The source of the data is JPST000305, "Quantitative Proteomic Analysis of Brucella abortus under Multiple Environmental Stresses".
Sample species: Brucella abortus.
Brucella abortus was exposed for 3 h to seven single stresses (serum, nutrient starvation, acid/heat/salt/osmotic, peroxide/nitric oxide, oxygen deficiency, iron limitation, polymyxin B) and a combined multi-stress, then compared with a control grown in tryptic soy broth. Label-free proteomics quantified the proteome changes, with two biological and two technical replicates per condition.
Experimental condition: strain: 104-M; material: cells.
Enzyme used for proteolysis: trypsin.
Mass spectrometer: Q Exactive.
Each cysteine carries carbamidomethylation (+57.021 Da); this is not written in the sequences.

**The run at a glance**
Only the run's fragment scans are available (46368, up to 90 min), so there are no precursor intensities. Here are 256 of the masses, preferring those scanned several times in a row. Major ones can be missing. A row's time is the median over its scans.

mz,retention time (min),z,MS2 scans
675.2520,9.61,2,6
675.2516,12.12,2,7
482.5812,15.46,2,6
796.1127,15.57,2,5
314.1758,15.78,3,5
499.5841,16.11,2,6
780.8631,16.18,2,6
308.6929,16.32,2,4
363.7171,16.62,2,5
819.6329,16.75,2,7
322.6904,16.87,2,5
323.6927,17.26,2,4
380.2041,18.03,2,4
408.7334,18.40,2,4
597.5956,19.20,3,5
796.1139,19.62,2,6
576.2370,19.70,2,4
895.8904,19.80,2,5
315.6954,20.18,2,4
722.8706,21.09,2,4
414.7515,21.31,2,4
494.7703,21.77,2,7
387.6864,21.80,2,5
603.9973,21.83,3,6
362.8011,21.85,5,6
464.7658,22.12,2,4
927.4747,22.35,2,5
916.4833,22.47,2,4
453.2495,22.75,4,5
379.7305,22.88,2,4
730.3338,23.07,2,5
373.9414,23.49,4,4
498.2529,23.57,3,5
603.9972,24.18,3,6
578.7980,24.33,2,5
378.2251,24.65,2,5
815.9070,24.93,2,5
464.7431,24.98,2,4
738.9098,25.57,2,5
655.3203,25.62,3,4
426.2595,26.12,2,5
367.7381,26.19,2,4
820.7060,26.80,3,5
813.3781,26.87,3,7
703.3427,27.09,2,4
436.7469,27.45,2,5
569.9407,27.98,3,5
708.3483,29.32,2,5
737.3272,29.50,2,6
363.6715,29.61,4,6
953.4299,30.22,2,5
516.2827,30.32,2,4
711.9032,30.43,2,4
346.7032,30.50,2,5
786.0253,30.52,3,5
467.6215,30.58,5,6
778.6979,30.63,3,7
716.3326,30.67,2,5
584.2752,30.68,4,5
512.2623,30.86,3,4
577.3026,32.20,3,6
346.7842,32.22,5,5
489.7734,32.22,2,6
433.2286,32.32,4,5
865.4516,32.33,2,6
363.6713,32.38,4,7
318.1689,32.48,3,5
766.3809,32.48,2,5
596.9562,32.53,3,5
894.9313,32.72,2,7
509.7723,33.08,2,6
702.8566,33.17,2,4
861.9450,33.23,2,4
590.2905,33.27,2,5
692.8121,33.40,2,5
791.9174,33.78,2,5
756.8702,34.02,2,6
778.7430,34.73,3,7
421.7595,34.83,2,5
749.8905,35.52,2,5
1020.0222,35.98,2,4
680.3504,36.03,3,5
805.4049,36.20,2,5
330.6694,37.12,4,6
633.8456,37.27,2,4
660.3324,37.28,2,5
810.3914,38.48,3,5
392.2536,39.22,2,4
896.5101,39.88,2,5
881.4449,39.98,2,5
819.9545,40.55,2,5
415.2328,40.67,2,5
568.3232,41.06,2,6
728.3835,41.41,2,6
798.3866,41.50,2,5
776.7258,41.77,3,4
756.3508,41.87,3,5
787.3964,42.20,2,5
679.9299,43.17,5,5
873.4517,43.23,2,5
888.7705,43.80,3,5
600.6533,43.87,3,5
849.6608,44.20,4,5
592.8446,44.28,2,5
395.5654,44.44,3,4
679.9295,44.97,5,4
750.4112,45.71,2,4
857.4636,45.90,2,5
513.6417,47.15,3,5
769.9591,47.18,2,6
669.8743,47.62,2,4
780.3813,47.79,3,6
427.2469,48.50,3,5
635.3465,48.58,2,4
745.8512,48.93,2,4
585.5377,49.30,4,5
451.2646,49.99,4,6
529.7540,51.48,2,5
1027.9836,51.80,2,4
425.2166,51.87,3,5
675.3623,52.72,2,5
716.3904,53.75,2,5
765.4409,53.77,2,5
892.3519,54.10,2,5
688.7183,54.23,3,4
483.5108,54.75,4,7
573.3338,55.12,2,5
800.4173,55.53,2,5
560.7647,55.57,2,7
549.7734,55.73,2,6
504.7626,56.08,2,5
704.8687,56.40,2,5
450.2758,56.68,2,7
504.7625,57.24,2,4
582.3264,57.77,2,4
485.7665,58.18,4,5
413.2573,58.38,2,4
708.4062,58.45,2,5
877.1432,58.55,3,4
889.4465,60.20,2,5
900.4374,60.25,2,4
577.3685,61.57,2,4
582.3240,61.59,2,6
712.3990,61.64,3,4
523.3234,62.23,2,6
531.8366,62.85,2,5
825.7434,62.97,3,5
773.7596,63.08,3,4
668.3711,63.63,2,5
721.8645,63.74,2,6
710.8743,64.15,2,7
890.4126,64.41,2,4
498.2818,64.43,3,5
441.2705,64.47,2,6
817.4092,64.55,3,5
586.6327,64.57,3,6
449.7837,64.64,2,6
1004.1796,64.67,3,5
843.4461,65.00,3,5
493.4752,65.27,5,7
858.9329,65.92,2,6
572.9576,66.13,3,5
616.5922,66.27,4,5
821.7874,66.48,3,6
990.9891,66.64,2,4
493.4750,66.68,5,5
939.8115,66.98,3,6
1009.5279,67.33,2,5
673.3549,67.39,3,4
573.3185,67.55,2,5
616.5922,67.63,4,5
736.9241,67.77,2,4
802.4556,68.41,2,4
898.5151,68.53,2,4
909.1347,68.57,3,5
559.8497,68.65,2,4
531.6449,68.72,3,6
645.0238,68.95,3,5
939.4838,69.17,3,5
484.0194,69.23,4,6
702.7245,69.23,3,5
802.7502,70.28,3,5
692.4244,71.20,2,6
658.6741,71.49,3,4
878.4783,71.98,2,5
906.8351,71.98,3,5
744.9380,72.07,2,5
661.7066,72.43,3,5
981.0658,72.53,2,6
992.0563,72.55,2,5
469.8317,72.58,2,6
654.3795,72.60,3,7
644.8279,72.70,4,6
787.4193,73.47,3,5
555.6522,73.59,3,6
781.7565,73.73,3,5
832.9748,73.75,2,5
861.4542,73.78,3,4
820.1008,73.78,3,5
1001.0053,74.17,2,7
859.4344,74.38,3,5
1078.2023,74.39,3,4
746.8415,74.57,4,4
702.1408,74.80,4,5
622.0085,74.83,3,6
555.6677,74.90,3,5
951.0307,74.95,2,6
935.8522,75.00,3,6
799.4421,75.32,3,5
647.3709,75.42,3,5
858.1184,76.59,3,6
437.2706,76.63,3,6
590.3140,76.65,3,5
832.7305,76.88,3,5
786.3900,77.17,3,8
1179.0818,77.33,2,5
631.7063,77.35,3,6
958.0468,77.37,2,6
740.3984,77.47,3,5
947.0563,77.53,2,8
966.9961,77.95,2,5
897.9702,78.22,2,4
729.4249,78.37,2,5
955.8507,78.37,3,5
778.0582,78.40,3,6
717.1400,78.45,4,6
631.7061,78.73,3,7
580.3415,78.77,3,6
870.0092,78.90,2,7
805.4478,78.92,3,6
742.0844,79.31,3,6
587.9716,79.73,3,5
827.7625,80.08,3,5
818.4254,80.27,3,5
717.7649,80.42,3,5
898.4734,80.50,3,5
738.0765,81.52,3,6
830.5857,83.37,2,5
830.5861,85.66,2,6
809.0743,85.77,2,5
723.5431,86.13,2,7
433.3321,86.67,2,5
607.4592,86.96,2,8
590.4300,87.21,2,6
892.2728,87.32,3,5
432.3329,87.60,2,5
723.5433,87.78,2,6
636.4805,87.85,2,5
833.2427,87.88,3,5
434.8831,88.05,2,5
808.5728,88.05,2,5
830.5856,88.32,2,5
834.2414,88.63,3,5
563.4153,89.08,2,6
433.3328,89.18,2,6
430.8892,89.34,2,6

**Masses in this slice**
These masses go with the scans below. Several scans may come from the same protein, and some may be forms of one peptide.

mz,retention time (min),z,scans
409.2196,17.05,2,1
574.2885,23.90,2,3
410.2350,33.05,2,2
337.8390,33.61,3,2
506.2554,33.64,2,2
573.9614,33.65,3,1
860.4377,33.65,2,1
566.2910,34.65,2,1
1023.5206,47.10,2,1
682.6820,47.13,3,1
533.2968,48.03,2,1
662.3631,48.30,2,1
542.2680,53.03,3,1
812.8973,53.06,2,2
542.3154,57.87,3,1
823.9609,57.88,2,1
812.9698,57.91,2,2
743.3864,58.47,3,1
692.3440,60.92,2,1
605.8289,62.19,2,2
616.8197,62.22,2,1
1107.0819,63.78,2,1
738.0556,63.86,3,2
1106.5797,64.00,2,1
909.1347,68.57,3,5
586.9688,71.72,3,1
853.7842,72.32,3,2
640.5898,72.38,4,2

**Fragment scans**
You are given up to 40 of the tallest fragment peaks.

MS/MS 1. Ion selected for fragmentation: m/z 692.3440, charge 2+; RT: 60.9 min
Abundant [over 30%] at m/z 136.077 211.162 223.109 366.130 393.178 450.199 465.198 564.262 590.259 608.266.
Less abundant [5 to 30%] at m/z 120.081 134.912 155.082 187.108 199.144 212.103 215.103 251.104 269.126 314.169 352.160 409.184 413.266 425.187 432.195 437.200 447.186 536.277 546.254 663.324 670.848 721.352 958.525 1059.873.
Best hit: SYDVVVIGTGPGGY, probability 99%
Peak assignments:
m/z 136.077: Imm-Y
m/z 155.082: int. GP
m/z 187.108: int. DV-28
m/z 199.144: int. VV
m/z 212.103: int. GPG
m/z 215.103: int. DV
m/z 223.109: a2
m/z 251.104: b2
m/z 269.126: int. GPGG
m/z 314.169: int. DVV
m/z 366.130: b3
m/z 393.178: y4
m/z 437.200: a4
m/z 447.186: b4-18
m/z 450.199: y5
m/z 465.198: b4
m/z 546.254: b5-18
m/z 564.262: b5
m/z 590.259: y7-18
m/z 608.266: y7
m/z 721.352: y8

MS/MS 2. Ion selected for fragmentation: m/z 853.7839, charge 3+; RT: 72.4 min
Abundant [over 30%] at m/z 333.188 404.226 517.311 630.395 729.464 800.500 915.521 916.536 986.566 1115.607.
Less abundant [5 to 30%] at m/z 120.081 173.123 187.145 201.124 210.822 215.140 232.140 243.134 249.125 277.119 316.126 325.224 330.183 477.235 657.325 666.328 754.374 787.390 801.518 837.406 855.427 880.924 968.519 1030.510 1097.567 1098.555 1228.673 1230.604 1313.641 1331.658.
Best hit: VTFEPVKGGDAETLEADAVLIATGR, probability 99%
Peak assignments:
m/z 120.081: Imm-F
m/z 187.145: int. TL-28
m/z 201.124: b2
m/z 215.140: int. TL
m/z 232.140: y2
m/z 243.134: int. LE
m/z 249.125: int. TF
m/z 277.119: int. FE
m/z 325.224: int. PVK
m/z 330.183: b3-18
m/z 333.188: y3
m/z 404.226: y4
m/z 477.235: b4
m/z 517.311: y5
m/z 630.395: y6
m/z 657.325: b13-18^2
m/z 666.328: b13^2
m/z 729.464: y7
m/z 787.390: b15^2
m/z 800.500: y8
m/z 915.521: y9
m/z 986.566: y10
m/z 1097.567: y22-18^2
m/z 1115.607: y11
m/z 1230.604: b12
m/z 1313.641: b13-18
m/z 1331.658: b13

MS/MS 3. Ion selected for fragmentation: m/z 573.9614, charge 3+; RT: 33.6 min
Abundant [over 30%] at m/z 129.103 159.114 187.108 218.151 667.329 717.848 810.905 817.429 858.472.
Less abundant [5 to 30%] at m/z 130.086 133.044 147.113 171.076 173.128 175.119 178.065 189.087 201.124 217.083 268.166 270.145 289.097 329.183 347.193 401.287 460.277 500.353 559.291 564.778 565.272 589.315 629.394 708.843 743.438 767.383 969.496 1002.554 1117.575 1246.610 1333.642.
Best hit: VSVTSEDGKVEEIEAK, probability 99%
Peak assignments:
m/z 129.103: y1-18
m/z 130.086: y1-17
m/z 147.113: y1
m/z 159.114: a2
m/z 171.076: int. TS-18
m/z 187.108: b2
m/z 189.087: int. TS
m/z 201.124: y2-17
m/z 217.083: int. SE
m/z 218.151: y2
m/z 268.166: b3-18
m/z 329.183: y3-18
m/z 347.193: y3
m/z 460.277: y4
m/z 559.291: y10^2
m/z 589.315: y5
m/z 667.329: y12^2
m/z 708.843: y13-18^2
m/z 717.848: y13^2
m/z 767.383: y14^2
m/z 810.905: y15^2
m/z 817.429: y7
m/z 1002.554: y9
m/z 1117.575: y10
m/z 1246.610: y11
m/z 1333.642: y12
Probable co-eluting peptide: CQDNEVLLR [z=2] - y1 175.119, b2 289.097, y3 401.287, y4 500.353, y5 629.394, y6 743.438, y7 858.472

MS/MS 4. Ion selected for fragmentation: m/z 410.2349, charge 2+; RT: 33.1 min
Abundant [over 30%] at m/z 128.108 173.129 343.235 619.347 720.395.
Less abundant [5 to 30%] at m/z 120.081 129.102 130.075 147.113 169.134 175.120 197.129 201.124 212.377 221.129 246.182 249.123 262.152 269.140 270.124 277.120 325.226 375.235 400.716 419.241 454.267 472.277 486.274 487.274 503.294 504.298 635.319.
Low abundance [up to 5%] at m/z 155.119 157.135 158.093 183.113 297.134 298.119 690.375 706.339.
Best hit: VTFEPVK, probability 99%
Peak assignments:
m/z 120.081: Imm-F
m/z 129.102: y1-18
m/z 147.113: y1
m/z 169.134: int. PV-28
m/z 173.129: a2
m/z 183.113: b2-18
m/z 197.129: int. PV
m/z 201.124: b2
m/z 221.129: int. TF-28
m/z 246.182: y2
m/z 249.123: int. TF
m/z 277.120: int. FE
m/z 325.226: y3-18
m/z 343.235: y3
m/z 454.267: y4-18
m/z 472.277: y4
m/z 619.347: y5
m/z 720.395: y6

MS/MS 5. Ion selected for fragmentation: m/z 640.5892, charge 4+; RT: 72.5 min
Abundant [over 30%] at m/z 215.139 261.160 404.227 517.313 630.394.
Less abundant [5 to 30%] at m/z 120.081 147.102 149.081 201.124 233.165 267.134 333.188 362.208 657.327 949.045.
The same neutral mass as scan 2, at another charge and at about the same time. The peaks in common include scan 2's b2, y3, y4, y5 and y6.
Best hit: VTFEPVKGGDAETLEADAVLIATGR, probability 60%
Peak assignments:
m/z 120.081: Imm-F
m/z 201.124: b2
m/z 215.139: int. TL
m/z 333.188: y3
m/z 404.227: y4
m/z 517.313: y5
m/z 630.394: y6
m/z 657.327: b13-18^2

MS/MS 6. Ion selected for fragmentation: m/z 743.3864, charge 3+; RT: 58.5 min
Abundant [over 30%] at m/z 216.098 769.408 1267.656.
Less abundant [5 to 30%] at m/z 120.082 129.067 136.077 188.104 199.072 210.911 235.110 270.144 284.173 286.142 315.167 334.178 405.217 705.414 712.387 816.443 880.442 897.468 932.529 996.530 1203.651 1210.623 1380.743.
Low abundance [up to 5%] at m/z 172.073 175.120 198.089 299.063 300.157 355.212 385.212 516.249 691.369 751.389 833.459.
Best hit: TNVEGIYAIGDVVQGPM[Oxidation]LAHK, probability 99%
Peak assignments:
m/z 136.077: Imm-Y
m/z 188.104: a2
m/z 198.089: b2-18
m/z 199.072: b2-17
m/z 216.098: b2
m/z 235.110: int. YA
m/z 284.173: y2
m/z 286.142: int. VEG
m/z 300.157: int. EGI
m/z 315.167: b3
m/z 334.178: int. GIY
m/z 355.212: y3
m/z 385.212: y7^2
m/z 405.217: int. GIYA
m/z 705.414: y7-64
m/z 712.387: y6
m/z 769.408: y7
m/z 880.442: y8-17
m/z 897.468: y8
m/z 996.530: y9
m/z 1203.651: y12-64
m/z 1210.623: y11
m/z 1267.656: y12
m/z 1380.743: y13

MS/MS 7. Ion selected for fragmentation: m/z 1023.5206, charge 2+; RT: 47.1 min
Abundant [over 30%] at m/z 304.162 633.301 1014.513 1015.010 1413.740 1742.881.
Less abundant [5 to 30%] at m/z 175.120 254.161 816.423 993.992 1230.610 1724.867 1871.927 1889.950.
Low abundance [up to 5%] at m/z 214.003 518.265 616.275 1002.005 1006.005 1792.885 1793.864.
Best hit: RPYTDGLGLQEAGVAVDER, probability 90%
Peak assignments:
m/z 175.120: y1
m/z 254.161: b2
m/z 304.162: y2
m/z 518.265: b4
m/z 616.275: b5-17
m/z 633.301: b5
m/z 816.423: y8
m/z 1014.513: p-18^2
m/z 1015.010: p-17^2
m/z 1230.610: b11
m/z 1413.740: y14
m/z 1724.867: b17-18
m/z 1742.881: b17
m/z 1792.885: y17
m/z 1871.927: b18
m/z 1889.950: y18

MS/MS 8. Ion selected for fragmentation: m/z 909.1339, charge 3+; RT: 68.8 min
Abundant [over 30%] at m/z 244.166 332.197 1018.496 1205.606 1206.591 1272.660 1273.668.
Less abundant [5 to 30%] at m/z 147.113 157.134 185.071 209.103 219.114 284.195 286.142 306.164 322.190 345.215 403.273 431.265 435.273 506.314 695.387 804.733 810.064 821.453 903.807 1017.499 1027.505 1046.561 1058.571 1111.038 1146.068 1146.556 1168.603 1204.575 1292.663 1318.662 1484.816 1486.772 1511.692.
Best hit: ALLHASEVFAEAGHSFDTLGVEVTPK, probability 90%
Peak assignments:
m/z 147.113: y1
m/z 157.134: a2
m/z 244.166: y2
m/z 286.142: int. GVE
m/z 322.190: int. LHA
m/z 345.215: y3
m/z 435.273: b4
m/z 506.314: b5
m/z 810.064: y23^3
m/z 821.453: b8
m/z 1018.496: b20-18^2
m/z 1027.505: b20^2
m/z 1058.571: y10
m/z 1146.068: y22^2
m/z 1168.603: b11
m/z 1205.606: y23-18^2
m/z 1292.663: y12
m/z 1318.662: y25-18^2
m/z 1486.772: y14
Probable co-eluting peptide: FALVLPEPTAPIGTYAR [z=2] - b2 219.114, b3 332.197, b4 431.265, y10 1046.561, y12 1272.660, y14 1484.816

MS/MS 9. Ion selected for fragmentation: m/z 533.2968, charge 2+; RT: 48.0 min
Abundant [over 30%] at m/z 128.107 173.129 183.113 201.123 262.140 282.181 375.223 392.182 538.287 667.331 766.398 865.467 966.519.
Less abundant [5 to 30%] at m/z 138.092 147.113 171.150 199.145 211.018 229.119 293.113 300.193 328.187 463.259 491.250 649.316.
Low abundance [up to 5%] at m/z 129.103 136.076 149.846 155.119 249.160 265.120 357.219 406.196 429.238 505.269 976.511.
Best hit: VTVVEYLDK, probability 99%
Peak assignments:
m/z 129.103: y1-18
m/z 136.076: Imm-Y
m/z 147.113: y1
m/z 171.150: int. VV-28
m/z 173.129: a2
m/z 183.113: b2-18
m/z 199.145: int. VV
m/z 201.123: b2
m/z 229.119: int. VE
m/z 262.140: y2
m/z 265.120: int. EY-28
m/z 282.181: b3-18
m/z 293.113: int. EY
m/z 300.193: b3
m/z 328.187: int. VVE
m/z 375.223: y3
m/z 392.182: int. VEY
m/z 406.196: int. EYL
m/z 429.238: int. TVVE
m/z 491.250: int. VVEY
m/z 505.269: int. VEYL
m/z 538.287: y4
m/z 649.316: y5-18
m/z 667.331: y5
m/z 766.398: y6
m/z 865.467: y7
m/z 966.519: y8

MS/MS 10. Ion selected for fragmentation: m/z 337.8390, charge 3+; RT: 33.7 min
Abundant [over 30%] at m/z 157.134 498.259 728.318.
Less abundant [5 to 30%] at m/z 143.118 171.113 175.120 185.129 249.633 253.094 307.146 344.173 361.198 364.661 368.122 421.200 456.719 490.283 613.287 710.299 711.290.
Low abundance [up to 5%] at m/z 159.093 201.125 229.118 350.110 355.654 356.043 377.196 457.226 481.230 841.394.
Best hit: VAIDDHWR, probability 99%
Peak assignments:
m/z 143.118: a2
m/z 157.134: int. AI-28
m/z 159.093: Imm-W
m/z 171.113: b2
m/z 175.120: y1
m/z 185.129: int. AI
m/z 201.125: int. ID-28
m/z 229.118: int. ID
m/z 249.633: y3^2
m/z 253.094: int. DH
m/z 307.146: y4^2
m/z 344.173: y2-17
m/z 355.654: y5-18^2
m/z 361.198: y2
m/z 364.661: y5^2
m/z 368.122: int. DDH
m/z 421.200: y6^2
m/z 456.719: y7^2
m/z 481.230: y3-17
m/z 498.259: y3
m/z 613.287: y4
m/z 710.299: y5-18
m/z 711.290: y5-17
m/z 728.318: y5
m/z 841.394: y6

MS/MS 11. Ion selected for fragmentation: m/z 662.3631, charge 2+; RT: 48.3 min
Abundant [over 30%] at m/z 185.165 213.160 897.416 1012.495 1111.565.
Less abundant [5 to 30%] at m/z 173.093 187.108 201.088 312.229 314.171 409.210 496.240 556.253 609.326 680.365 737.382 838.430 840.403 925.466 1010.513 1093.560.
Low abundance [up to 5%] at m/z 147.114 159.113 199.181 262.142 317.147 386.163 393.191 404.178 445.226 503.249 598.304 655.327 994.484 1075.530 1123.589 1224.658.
Best hit: VIVSSTGALSFDK, probability 99%
Peak assignments:
m/z 147.114: y1
m/z 159.113: int. VS-28
m/z 185.165: a2
m/z 187.108: int. VS
m/z 213.160: b2
m/z 262.142: y2
m/z 312.229: b3
m/z 317.147: int. STGA
m/z 409.210: y3
m/z 496.240: y4
m/z 609.326: y5
m/z 680.365: y6
m/z 737.382: y7
m/z 838.430: y8
m/z 925.466: y9
m/z 994.484: y10-18
m/z 1012.495: y10
m/z 1093.560: y11-18
m/z 1111.565: y11
m/z 1224.658: y12

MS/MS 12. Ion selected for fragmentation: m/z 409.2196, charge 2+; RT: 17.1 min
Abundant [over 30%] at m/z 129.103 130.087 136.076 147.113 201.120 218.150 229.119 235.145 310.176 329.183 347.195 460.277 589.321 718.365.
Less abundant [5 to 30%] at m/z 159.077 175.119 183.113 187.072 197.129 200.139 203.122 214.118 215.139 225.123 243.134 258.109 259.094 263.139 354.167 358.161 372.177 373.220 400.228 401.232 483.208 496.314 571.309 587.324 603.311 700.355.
Against scan 3, this peptide measures about 902.44 Da lighter. Shared peaks include scan 3's y1, y2, y3, y4 and y5.
Best hit: VEEIEAK, probability 99%
Peak assignments:
m/z 129.103: y1-18
m/z 130.087: y1-17
m/z 147.113: y1
m/z 200.139: y2-18
m/z 215.139: int. EI-28
m/z 218.150: y2
m/z 225.123: int. EI-18
m/z 229.119: b2
m/z 243.134: int. EI
m/z 259.094: int. EE
m/z 329.183: y3-18
m/z 347.195: y3
m/z 354.167: int. EEI-18
m/z 358.161: b3
m/z 372.177: int. EEI
m/z 460.277: y4
m/z 571.309: y5-18
m/z 589.321: y5
m/z 700.355: y6-18
m/z 718.365: y6

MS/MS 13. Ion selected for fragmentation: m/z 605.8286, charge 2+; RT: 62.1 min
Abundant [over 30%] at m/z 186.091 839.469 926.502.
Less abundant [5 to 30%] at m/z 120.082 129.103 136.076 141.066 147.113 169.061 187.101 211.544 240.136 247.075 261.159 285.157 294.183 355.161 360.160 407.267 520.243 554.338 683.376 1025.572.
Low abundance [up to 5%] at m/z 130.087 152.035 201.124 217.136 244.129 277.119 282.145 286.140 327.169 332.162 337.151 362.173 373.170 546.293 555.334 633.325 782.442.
Best hit: ANVSGVEFLFK, probability 99%
Peak assignments:
m/z 120.082: Imm-F
m/z 129.103: y1-18
m/z 130.087: y1-17
m/z 147.113: y1
m/z 169.061: b2-17
m/z 244.129: int. VSG
m/z 261.159: int. FL
m/z 277.119: int. EF
m/z 285.157: b3
m/z 286.140: int. GVE
m/z 294.183: y2
m/z 355.161: b4-17
m/z 407.267: y3
m/z 554.338: y4
m/z 683.376: y5
m/z 782.442: y6
m/z 839.469: y7
m/z 926.502: y8
m/z 1025.572: y9

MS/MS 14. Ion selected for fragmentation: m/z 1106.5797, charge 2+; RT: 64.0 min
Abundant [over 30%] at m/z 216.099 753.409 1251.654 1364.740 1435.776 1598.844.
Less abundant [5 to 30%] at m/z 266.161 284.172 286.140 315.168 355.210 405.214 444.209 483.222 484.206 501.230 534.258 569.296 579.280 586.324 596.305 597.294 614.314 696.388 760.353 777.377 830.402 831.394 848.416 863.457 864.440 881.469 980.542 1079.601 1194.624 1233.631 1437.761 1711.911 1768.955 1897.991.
Relative to scan 6, the neutral mass is about 15.99 Da lighter. The peaks in common include scan 6's b2, b3, y2 and y3. Moved by the same mass: that scan's y6 to 696.388, y7 to 753.409, y8 to 881.469, y9 to 980.542, y11 to 1194.624.
Best hit: TNVEGIYAIGDVVQGPMLAHK, probability 99%
Peak assignments:
m/z 216.099: b2
m/z 266.161: y2-18
m/z 284.172: y2
m/z 286.140: int. VEG
m/z 315.168: b3
m/z 355.210: y3
m/z 405.214: int. GIYA
m/z 444.209: b4
m/z 483.222: b5-18
m/z 484.206: b5-17
m/z 501.230: b5
m/z 586.324: a6
m/z 596.305: b6-18
m/z 597.294: b6-17
m/z 614.314: b6
m/z 696.388: y6
m/z 753.409: y7
m/z 760.353: b7-17
m/z 777.377: b7
m/z 830.402: b8-18
m/z 831.394: b8-17
m/z 848.416: b8
m/z 864.440: y8-17
m/z 881.469: y8
m/z 980.542: y9
m/z 1079.601: y10
m/z 1194.624: y11
m/z 1233.631: y12-18
m/z 1251.654: y12
m/z 1364.740: y13
m/z 1435.776: y14
m/z 1598.844: y15
m/z 1711.911: y16
m/z 1768.955: y17
m/z 1897.991: y18

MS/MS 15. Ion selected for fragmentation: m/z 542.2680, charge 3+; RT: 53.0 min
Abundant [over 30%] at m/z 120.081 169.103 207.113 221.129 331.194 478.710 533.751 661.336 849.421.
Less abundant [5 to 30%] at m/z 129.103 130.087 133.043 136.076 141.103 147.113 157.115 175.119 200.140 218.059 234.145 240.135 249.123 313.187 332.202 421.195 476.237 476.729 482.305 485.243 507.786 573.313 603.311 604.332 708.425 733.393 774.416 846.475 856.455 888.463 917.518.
Best hit: TFGGTCLNIGCIPSK, probability 99%
Peak assignments:
m/z 120.081: Imm-F
m/z 129.103: y1-18
m/z 130.087: y1-17
m/z 133.043: Imm-C(cam)
m/z 147.113: y1
m/z 221.129: a2
m/z 234.145: y2
m/z 249.123: b2
m/z 313.187: y3-18
m/z 331.194: y3
m/z 661.336: y6
m/z 774.416: y7
m/z 888.463: y8

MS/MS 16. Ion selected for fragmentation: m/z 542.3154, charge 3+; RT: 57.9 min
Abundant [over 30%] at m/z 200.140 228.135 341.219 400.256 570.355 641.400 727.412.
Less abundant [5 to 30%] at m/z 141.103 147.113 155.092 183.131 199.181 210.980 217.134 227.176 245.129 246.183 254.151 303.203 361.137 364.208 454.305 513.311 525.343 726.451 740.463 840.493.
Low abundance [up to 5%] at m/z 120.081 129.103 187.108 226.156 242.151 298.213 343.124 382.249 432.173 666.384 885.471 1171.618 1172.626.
Best hit: NIIIATGSDVAGIPGVK, probability 99%
Peak assignments:
m/z 129.103: y1-18
m/z 147.113: y1
m/z 199.181: int. II-28
m/z 200.140: a2
m/z 227.176: int. II
m/z 228.135: b2
m/z 242.151: int. AGI
m/z 246.183: y2
m/z 254.151: int. PGV
m/z 298.213: int. IIA
m/z 303.203: y3
m/z 341.219: b3
m/z 361.137: int. TGSD
m/z 400.256: y4
m/z 454.305: b4
m/z 525.343: b5
m/z 641.400: y7
m/z 666.384: b7-17
m/z 740.463: y8
m/z 885.471: b9

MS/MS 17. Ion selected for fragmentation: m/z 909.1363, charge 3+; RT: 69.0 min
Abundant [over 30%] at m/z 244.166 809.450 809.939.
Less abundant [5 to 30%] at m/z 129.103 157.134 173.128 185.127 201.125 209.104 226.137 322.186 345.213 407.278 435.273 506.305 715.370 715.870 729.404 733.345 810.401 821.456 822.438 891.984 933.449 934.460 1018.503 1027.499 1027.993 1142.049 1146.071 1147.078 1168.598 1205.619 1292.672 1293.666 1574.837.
Same precursor as scan 8 and at about the same time. Recurring here: that scan's b5, b8, b11, b20^2, y2, y3, y12 and y22^2.
Best hit: ALLHASEVFAEAGHSFDTLGVEVTPK, probability 90%
Peak assignments:
m/z 129.103: y1-18
m/z 157.134: a2
m/z 185.127: b2
m/z 209.104: int. HA
m/z 244.166: y2
m/z 322.186: int. LHA
m/z 345.213: y3
m/z 407.278: a4
m/z 435.273: b4
m/z 506.305: b5
m/z 715.370: y13^2
m/z 715.870: y13^2+i
m/z 729.404: y7
m/z 821.456: b8
m/z 933.449: b18-18^2
m/z 1018.503: b20-18^2
m/z 1027.499: b20^2
m/z 1027.993: b20^2+i
m/z 1146.071: y22^2
m/z 1168.598: b11
m/z 1205.619: y11
m/z 1292.672: y12

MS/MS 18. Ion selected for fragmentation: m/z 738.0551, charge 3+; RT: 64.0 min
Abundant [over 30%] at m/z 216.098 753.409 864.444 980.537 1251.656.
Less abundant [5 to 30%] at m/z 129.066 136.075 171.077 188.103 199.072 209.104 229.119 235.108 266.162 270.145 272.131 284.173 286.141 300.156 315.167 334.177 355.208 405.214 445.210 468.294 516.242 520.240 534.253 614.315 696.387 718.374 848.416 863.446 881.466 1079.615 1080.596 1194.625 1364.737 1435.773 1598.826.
Same neutral mass as scan 14, in a different charge state and at about the same time. The peaks in common include that scan's y7, y8, y9, y11, y12, y13, y14 and y15.
Best hit: TNVEGIYAIGDVVQGPMLAHK, probability 99%
Peak assignments:
m/z 136.075: Imm-Y
m/z 188.103: a2
m/z 199.072: b2-17
m/z 209.104: int. AH
m/z 216.098: b2
m/z 229.119: int. VE
m/z 235.108: int. YA
m/z 266.162: y2-18
m/z 284.173: y2
m/z 286.141: int. VEG
m/z 300.156: int. EGI
m/z 315.167: b3
m/z 334.177: int. GIY
m/z 355.208: y3
m/z 405.214: int. GIYA
m/z 468.294: y4
m/z 614.315: b6
m/z 696.387: y6
m/z 753.409: y7
m/z 848.416: b8
m/z 864.444: y8-17
m/z 881.466: y8
m/z 980.537: y9
m/z 1194.625: y11
m/z 1251.656: y12
m/z 1364.737: y13
m/z 1435.773: y14
m/z 1598.826: y15

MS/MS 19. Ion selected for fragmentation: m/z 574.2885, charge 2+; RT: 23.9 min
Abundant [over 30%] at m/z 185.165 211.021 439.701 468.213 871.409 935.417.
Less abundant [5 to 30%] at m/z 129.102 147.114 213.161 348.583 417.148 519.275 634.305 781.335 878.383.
Best hit: VLGPM[Oxidation]DGEVSK, probability 99%
Peak assignments:
m/z 129.102: y1-18
m/z 147.114: y1
m/z 185.165: a2
m/z 213.161: b2
m/z 417.148: int. GPM[Oxidation]D
m/z 439.701: y8^2
m/z 468.213: y9^2
m/z 519.275: y5
m/z 634.305: y6
m/z 781.335: y7
m/z 878.383: y8
m/z 935.417: y9

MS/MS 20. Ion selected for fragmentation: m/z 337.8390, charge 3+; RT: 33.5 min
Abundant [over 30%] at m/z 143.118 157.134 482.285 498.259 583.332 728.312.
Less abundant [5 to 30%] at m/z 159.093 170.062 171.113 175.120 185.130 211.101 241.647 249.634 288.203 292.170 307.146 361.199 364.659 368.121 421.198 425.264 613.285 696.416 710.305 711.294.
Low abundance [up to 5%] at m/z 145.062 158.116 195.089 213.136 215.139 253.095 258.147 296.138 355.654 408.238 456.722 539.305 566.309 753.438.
The same precursor as scan 10 and at about the same time. The peaks in common include that scan's y3, y3^2, y4, y4^2, y5, y5^2, y6^2 and y7^2.
Best hit: VAIDDHWR, probability 99%
Peak assignments:
m/z 143.118: a2
m/z 157.134: int. AI-28
m/z 159.093: Imm-W
m/z 171.113: b2
m/z 175.120: y1
m/z 185.130: int. AI
m/z 249.634: y3^2
m/z 253.095: int. DH
m/z 307.146: y4^2
m/z 355.654: y5-18^2
m/z 361.199: y2
m/z 364.659: y5^2
m/z 368.121: int. DDH
m/z 421.198: y6^2
m/z 456.722: y7^2
m/z 498.259: y3
m/z 613.285: y4
m/z 710.305: y5-18
m/z 728.312: y5
Probable co-eluting peptide: GISGLTGHLR [z=3] - b3 258.147, y2 288.203, y3 425.264, y4 482.285, y5 583.332, y6 696.416, y7 753.438

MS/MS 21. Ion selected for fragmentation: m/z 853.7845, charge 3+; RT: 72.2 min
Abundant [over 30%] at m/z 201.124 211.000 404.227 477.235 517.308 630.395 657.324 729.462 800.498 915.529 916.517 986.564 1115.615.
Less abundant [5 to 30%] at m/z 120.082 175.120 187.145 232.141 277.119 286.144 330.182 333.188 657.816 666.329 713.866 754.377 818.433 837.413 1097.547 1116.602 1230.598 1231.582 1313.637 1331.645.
Same precursor as scan 2 and at about the same time. The peaks in common include scan 2's y4, y5, y6, y7, y8, y9, y10 and y11.
Best hit: VTFEPVKGGDAETLEADAVLIATGR, probability 99%
Peak assignments:
m/z 120.082: Imm-F
m/z 175.120: y1
m/z 201.124: b2
m/z 232.141: y2
m/z 277.119: int. FE
m/z 330.182: b3-18
m/z 333.188: y3
m/z 404.227: y4
m/z 477.235: b4
m/z 517.308: y5
m/z 630.395: y6
m/z 657.324: b13-18^2
m/z 657.816: b13-17^2
m/z 666.329: b13^2
m/z 713.866: b14-18^2
m/z 729.462: y7
m/z 800.498: y8
m/z 915.529: y9
m/z 986.564: y10
m/z 1115.615: y11
m/z 1230.598: b12
m/z 1313.637: b13-18
m/z 1331.645: b13

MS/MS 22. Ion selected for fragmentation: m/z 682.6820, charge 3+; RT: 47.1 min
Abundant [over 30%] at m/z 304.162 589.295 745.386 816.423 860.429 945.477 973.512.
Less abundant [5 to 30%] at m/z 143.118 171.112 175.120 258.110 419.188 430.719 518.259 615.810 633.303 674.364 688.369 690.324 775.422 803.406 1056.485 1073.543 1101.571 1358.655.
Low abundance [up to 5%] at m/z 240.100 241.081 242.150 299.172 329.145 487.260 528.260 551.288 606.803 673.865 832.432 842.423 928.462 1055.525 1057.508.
The same neutral mass as scan 7, in a different charge state and at about the same time. Recurring here: that scan's b5, y1, y2 and y8.
Best hit: RPYTDGLGLQEAGVAVDER, probability 99%
Peak assignments:
m/z 143.118: int. GL-28
m/z 171.112: int. GL
m/z 175.120: y1
m/z 240.100: int. QE-18
m/z 242.150: int. LQ
m/z 258.110: int. QE
m/z 299.172: int. GLQ
m/z 304.162: y2
m/z 329.145: int. QEA
m/z 419.188: y3
m/z 430.719: b8^2
m/z 487.260: b9^2
m/z 518.259: y4
m/z 528.260: y10-18^2
m/z 551.288: b10^2
m/z 589.295: y5
m/z 606.803: b11-18^2
m/z 615.810: b11^2
m/z 633.303: b5
m/z 688.369: y6
m/z 690.324: b6
m/z 745.386: y7
m/z 803.406: b7
m/z 816.423: y8
m/z 832.432: a8
m/z 842.423: b8-18
m/z 860.429: b8
m/z 973.512: b9
m/z 1101.571: b10

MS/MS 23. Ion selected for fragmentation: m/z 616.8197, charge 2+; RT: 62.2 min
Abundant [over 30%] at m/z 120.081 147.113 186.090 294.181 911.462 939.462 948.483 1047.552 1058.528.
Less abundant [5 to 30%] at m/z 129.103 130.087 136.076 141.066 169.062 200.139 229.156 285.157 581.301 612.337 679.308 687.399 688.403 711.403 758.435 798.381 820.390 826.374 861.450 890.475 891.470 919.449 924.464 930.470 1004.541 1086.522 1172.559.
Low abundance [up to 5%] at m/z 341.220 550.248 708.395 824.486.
Relative to scan 13, this peptide measures about 21.98 Da heavier. Recurring here: that scan's b3, y1 and y2. Moved by the same mass: scan 13's y7 to 861.450, y8 to 948.483, y9 to 1047.552.
Best hit: ANVSGVEFLFK, carrying a sodium ion in place of a proton (+21.982 Da) at an undetermined site, probability 90%
Peak assignments:
m/z 120.081: Imm-F
m/z 129.103: y1-18
m/z 130.087: y1-17
m/z 147.113: y1
m/z 169.062: b2-17
m/z 186.090: b2
m/z 285.157: b3
m/z 294.181: y2
m/z 581.301: y10^2
m/z 679.308: b7
m/z 798.381: a8
m/z 826.374: b8
m/z 861.450: y7
m/z 911.462: a9
m/z 930.470: y8-18
m/z 939.462: b9
m/z 948.483: y8
m/z 1047.552: y9
m/z 1058.528: a10
m/z 1086.522: b10

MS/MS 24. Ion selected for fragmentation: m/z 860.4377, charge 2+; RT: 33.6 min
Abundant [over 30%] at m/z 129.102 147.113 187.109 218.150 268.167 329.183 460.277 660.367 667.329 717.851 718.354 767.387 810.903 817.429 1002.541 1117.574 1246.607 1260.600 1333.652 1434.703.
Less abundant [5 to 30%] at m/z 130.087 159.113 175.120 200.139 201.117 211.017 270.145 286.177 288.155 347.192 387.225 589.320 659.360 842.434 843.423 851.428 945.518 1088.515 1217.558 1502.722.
The same neutral mass as scan 3, at another charge and at about the same time. Shared peaks include that scan's y9, y10, y11, y12, y12^2, y13^2, y14^2 and y15^2.
Best hit: VSVTSEDGKVEEIEAK, probability 99%
Peak assignments:
m/z 129.102: y1-18
m/z 130.087: y1-17
m/z 147.113: y1
m/z 159.113: a2
m/z 187.109: b2
m/z 200.139: y2-18
m/z 218.150: y2
m/z 268.167: b3-18
m/z 270.145: int. SVT-18
m/z 286.177: b3
m/z 288.155: int. SVT
m/z 329.183: y3-18
m/z 347.192: y3
m/z 387.225: b4
m/z 460.277: y4
m/z 589.320: y5
m/z 667.329: y12^2
m/z 717.851: y13^2
m/z 718.354: y6
m/z 767.387: y14^2
m/z 810.903: y15^2
m/z 817.429: y7
m/z 851.428: p-18^2
m/z 945.518: y8
m/z 1002.541: y9
m/z 1117.574: y10
m/z 1246.607: y11
m/z 1260.600: b12
m/z 1333.652: y12
m/z 1434.703: y13
m/z 1502.722: b14

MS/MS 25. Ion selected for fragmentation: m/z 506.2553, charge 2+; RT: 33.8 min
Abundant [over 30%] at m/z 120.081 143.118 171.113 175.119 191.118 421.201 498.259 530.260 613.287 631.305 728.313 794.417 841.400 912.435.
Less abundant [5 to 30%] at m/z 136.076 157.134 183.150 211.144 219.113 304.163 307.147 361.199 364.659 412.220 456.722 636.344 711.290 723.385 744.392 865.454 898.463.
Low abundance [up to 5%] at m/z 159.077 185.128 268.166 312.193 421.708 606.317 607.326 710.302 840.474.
The same neutral mass as scan 10, in a different charge state and at about the same time. The peaks in common include scan 10's y3, y4, y4^2, y5, y5^2, y6, y6^2 and y7^2.
Best hit: VAIDDHWR, probability 99%
Peak assignments:
m/z 143.118: a2
m/z 157.134: int. AI-28
m/z 171.113: b2
m/z 175.119: y1
m/z 185.128: int. AI
m/z 307.147: y4^2
m/z 361.199: y2
m/z 364.659: y5^2
m/z 421.201: y6^2
m/z 456.722: y7^2
m/z 498.259: y3
m/z 613.287: y4
m/z 710.302: y5-18
m/z 711.290: y5-17
m/z 728.313: y5
m/z 841.400: y6
m/z 912.435: y7

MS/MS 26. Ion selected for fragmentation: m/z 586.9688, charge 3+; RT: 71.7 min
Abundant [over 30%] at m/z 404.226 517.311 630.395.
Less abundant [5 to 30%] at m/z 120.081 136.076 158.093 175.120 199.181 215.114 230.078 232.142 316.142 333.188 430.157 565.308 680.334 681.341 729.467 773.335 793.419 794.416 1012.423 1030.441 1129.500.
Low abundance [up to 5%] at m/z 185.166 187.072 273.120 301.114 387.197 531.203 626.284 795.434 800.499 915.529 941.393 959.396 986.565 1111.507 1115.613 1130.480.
Compared with scan 2, this peptide measures about 800.45 Da lighter. The peaks in common include scan 2's y4, y5, y6, y7, y8, y9, y10 and y11. Moved by the same mass: that scan's b12 to 430.157 (b5 here), b13 to 531.203 (b6 here).
Best hit: GGDAETLEADAVLIATGR, probability 99%
Peak assignments:
m/z 158.093: y1-17
m/z 175.120: y1
m/z 187.072: int. DA
m/z 215.114: y2-17
m/z 230.078: b3
m/z 232.142: y2
m/z 273.120: a4
m/z 301.114: b4
m/z 333.188: y3
m/z 387.197: y4-17
m/z 404.226: y4
m/z 430.157: b5
m/z 517.311: y5
m/z 531.203: b6
m/z 626.284: b7-18
m/z 630.395: y6
m/z 729.467: y7
m/z 773.335: b8
m/z 800.499: y8
m/z 915.529: y9
m/z 941.393: b10-18
m/z 959.396: b10
m/z 986.565: y10
m/z 1012.423: b11-18
m/z 1030.441: b11
m/z 1111.507: b12-18
m/z 1115.613: y11
m/z 1129.500: b12

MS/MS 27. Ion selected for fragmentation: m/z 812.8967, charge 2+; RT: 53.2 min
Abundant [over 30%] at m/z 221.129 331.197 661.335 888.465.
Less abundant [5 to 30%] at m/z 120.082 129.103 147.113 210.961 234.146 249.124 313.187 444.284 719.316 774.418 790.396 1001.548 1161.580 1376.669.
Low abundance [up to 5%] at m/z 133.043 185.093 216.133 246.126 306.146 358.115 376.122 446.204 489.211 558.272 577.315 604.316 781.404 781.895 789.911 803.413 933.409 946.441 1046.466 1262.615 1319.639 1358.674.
The same neutral mass as scan 15, in a different charge state and at about the same time. Recurring here: scan 15's b2, y1, y2, y3, y6, y7 and y8.
Best hit: TFGGTCLNIGCIPSK, probability 99%
Peak assignments:
m/z 120.082: Imm-F
m/z 129.103: y1-18
m/z 133.043: Imm-C(cam)
m/z 147.113: y1
m/z 185.093: int. PS
m/z 216.133: y2-18
m/z 221.129: a2
m/z 234.146: y2
m/z 249.124: b2
m/z 306.146: b3
m/z 313.187: y3-18
m/z 331.197: y3
m/z 444.284: y4
m/z 446.204: b5-18
m/z 489.211: int. TCLN
m/z 604.316: y5
m/z 661.335: y6
m/z 719.316: b7-18
m/z 774.418: y7
m/z 888.465: y8
m/z 946.441: b9-18
m/z 1001.548: y9
m/z 1161.580: y10
m/z 1262.615: y11
m/z 1319.639: y12
m/z 1358.674: y13-18
m/z 1376.669: y13

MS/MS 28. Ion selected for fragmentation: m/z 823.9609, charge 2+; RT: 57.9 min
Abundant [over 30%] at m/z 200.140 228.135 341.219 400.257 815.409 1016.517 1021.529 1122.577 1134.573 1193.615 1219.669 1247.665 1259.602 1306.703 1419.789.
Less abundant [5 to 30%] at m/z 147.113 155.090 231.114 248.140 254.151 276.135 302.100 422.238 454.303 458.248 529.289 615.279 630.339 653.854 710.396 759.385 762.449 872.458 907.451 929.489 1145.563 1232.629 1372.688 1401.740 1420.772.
Compared with scan 16, the neutral mass is about 21.98 Da heavier. The peaks in common include scan 16's b2, b3, b4, y1 and y4. Shifted by that mass: that scan's b9 to 907.451.
Best hit: NIIIATGSDVAGIPGVK + a sodium ion in place of a proton (+21.982 Da) (site open), probability 90%
Peak assignments:
m/z 147.113: y1
m/z 200.140: a2
m/z 228.135: b2
m/z 254.151: int. PGV
m/z 341.219: b3
m/z 400.257: y4
m/z 454.303: b4
m/z 653.854: y14^2
m/z 710.396: y15^2
m/z 907.451: b9
m/z 1021.529: y11
m/z 1122.577: y12
m/z 1134.573: b12
m/z 1193.615: y13
m/z 1219.669: a13
m/z 1247.665: b13
m/z 1306.703: y14
m/z 1401.740: b15
m/z 1419.789: y15

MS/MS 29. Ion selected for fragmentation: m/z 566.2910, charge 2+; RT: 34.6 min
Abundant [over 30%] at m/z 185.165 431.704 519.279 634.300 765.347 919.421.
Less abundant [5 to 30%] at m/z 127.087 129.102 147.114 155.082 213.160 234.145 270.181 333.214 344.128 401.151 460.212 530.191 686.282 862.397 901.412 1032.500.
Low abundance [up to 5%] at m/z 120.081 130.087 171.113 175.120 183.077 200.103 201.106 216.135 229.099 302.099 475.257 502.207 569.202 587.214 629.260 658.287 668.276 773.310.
Compared with scan 19, this peptide measures about 15.99 Da lighter. The peaks in common include that scan's b2, y1, y5 and y6. Shifted by that mass, divided by the ion's charge: that scan's y7 to 765.347, y8 to 862.397, y8^2 to 431.704, y9 to 919.421, y9^2 to 460.212.
Best hit: VLGPMDGEVSK, probability 99%
Peak assignments:
m/z 127.087: int. GP-28
m/z 129.102: y1-18
m/z 130.087: y1-17
m/z 147.114: y1
m/z 155.082: int. GP
m/z 171.113: int. LG
m/z 185.165: a2
m/z 201.106: int. PM-28
m/z 213.160: b2
m/z 216.135: y2-18
m/z 229.099: int. PM
m/z 234.145: y2
m/z 270.181: b3
m/z 302.099: int. DGE
m/z 333.214: y3
m/z 344.128: int. PMD
m/z 401.151: int. GPMD
m/z 431.704: y8^2
m/z 460.212: y9^2
m/z 519.279: y5
m/z 530.191: int. PMDGE
m/z 629.260: int. PMDGEV
m/z 634.300: y6
m/z 765.347: y7
m/z 862.397: y8
m/z 901.412: y9-18
m/z 919.421: y9
m/z 1032.500: y10

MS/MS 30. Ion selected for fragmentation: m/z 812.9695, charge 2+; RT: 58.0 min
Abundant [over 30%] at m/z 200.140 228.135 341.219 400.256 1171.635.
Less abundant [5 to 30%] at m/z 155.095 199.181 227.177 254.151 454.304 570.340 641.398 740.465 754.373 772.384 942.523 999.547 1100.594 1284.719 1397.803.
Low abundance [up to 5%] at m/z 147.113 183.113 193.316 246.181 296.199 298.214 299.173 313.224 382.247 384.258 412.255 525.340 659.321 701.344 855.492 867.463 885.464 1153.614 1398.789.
Same neutral mass as scan 16, at another charge and at about the same time. Recurring here: that scan's b4, b5, b9, y1, y2, y4, y7 and y8.
Best hit: NIIIATGSDVAGIPGVK, probability 99%
Peak assignments:
m/z 147.113: y1
m/z 199.181: int. II-28
m/z 200.140: a2
m/z 227.177: int. II
m/z 228.135: b2
m/z 246.181: y2
m/z 254.151: int. PGV
m/z 298.214: int. IIA
m/z 313.224: a3
m/z 341.219: b3
m/z 382.247: y4-18
m/z 400.256: y4
m/z 454.304: b4
m/z 525.340: b5
m/z 641.398: y7
m/z 740.465: y8
m/z 855.492: y9
m/z 867.463: b9-18
m/z 885.464: b9
m/z 942.523: y10
m/z 999.547: y11
m/z 1100.594: y12
m/z 1153.614: y13-18
m/z 1171.635: y13
m/z 1284.719: y14
m/z 1397.803: y15

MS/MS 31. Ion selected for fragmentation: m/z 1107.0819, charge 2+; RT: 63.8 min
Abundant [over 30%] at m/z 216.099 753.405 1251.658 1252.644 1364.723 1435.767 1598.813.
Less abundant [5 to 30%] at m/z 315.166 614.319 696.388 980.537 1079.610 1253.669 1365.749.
Best hit: TNVEGIYAIGDVVQGPMLAHK selected as M+1, probability 99%
Peak assignments:
m/z 216.099: b2
m/z 315.166: b3
m/z 614.319: b6
m/z 696.388: y6
m/z 753.405: y7
m/z 980.537: y9
m/z 1079.610: y10
m/z 1251.658: y12
m/z 1364.723: y13
m/z 1435.767: y14
m/z 1598.813: y15

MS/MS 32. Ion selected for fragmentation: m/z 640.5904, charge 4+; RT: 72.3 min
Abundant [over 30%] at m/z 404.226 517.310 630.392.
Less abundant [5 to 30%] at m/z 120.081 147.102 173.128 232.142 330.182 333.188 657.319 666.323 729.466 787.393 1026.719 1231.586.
Same neutral mass as scan 21, in a different charge state and at about the same time. The peaks in common include that scan's b13^2, y2, y3, y4, y5, y6 and y7.
Best hit: VTFEPVKGGDAETLEADAVLIATGR, probability 90%
Peak assignments:
m/z 120.081: Imm-F
m/z 173.128: a2
m/z 232.142: y2
m/z 330.182: b3-18
m/z 333.188: y3
m/z 404.226: y4
m/z 517.310: y5
m/z 630.392: y6
m/z 657.319: b13-18^2
m/z 666.323: b13^2
m/z 729.466: y7
m/z 787.393: b15^2

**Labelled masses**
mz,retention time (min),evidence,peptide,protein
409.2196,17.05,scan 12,VEEIEAK,lpdA-2
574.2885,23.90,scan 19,VLGPM[Oxidation]DGEVSK,lpdA-2
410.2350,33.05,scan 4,VTFEPVK,lpdA-2
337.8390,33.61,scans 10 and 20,VAIDDHWR,lpdA-2
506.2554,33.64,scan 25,VAIDDHWR,lpdA-2
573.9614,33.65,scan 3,VSVTSEDGKVEEIEAK,lpdA-2
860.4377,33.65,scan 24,VSVTSEDGKVEEIEAK,lpdA-2
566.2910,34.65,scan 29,VLGPMDGEVSK,lpdA-2
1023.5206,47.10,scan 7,RPYTDGLGLQEAGVAVDER,lpdA-2
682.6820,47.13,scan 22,RPYTDGLGLQEAGVAVDER,lpdA-2
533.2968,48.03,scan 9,VTVVEYLDK,lpdA-2
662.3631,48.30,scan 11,VIVSSTGALSFDK,lpdA-2
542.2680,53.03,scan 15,TFGGTCLNIGCIPSK,lpdA-2
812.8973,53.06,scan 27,TFGGTCLNIGCIPSK,lpdA-2
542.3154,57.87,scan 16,NIIIATGSDVAGIPGVK,lpdA-2
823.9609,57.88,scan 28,"NIIIATGSDVAGIPGVK, carrying a sodium ion in place of a proton (+21.982 Da) at an undetermined site",lpdA-2
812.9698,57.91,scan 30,NIIIATGSDVAGIPGVK,lpdA-2
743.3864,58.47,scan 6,TNVEGIYAIGDVVQGPM[Oxidation]LAHK,lpdA-2
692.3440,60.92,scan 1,SYDVVVIGTGPGGY,lpdA-2
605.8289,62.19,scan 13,ANVSGVEFLFK,lpdA-2
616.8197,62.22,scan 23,"ANVSGVEFLFK, carrying a sodium ion in place of a proton (+21.982 Da) at an undetermined site",lpdA-2
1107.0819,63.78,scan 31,TNVEGIYAIGDVVQGPMLAHK selected as M+1,lpdA-2
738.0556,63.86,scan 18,TNVEGIYAIGDVVQGPMLAHK,lpdA-2
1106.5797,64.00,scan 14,TNVEGIYAIGDVVQGPMLAHK,lpdA-2
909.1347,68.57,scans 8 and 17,ALLHASEVFAEAGHSFDTLGVEVTPK,lpdA-2
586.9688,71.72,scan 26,GGDAETLEADAVLIATGR,lpdA-2
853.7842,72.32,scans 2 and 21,VTFEPVKGGDAETLEADAVLIATGR,lpdA-2
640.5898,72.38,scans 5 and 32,VTFEPVKGGDAETLEADAVLIATGR,lpdA-2

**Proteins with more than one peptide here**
- Scans 1, 2, 3, 4, 6, 7, 8, 9, 10, 11, 12, 13, 14, 15, 16, 17, 18, 19, 20, 21, 22, 23, 24, 25, 26, 27, 28, 29, 30, 31 and 32: 16 peptides of Dihydrolipoyl dehydrogenase (lpdA-2, Q57AY0). These scans cover residues 2-15, 36-76, 92-102, 121-153, 160-172, 200-219, 250-293 and 296-324 of its 467 residues. Scan 5 may belong here too.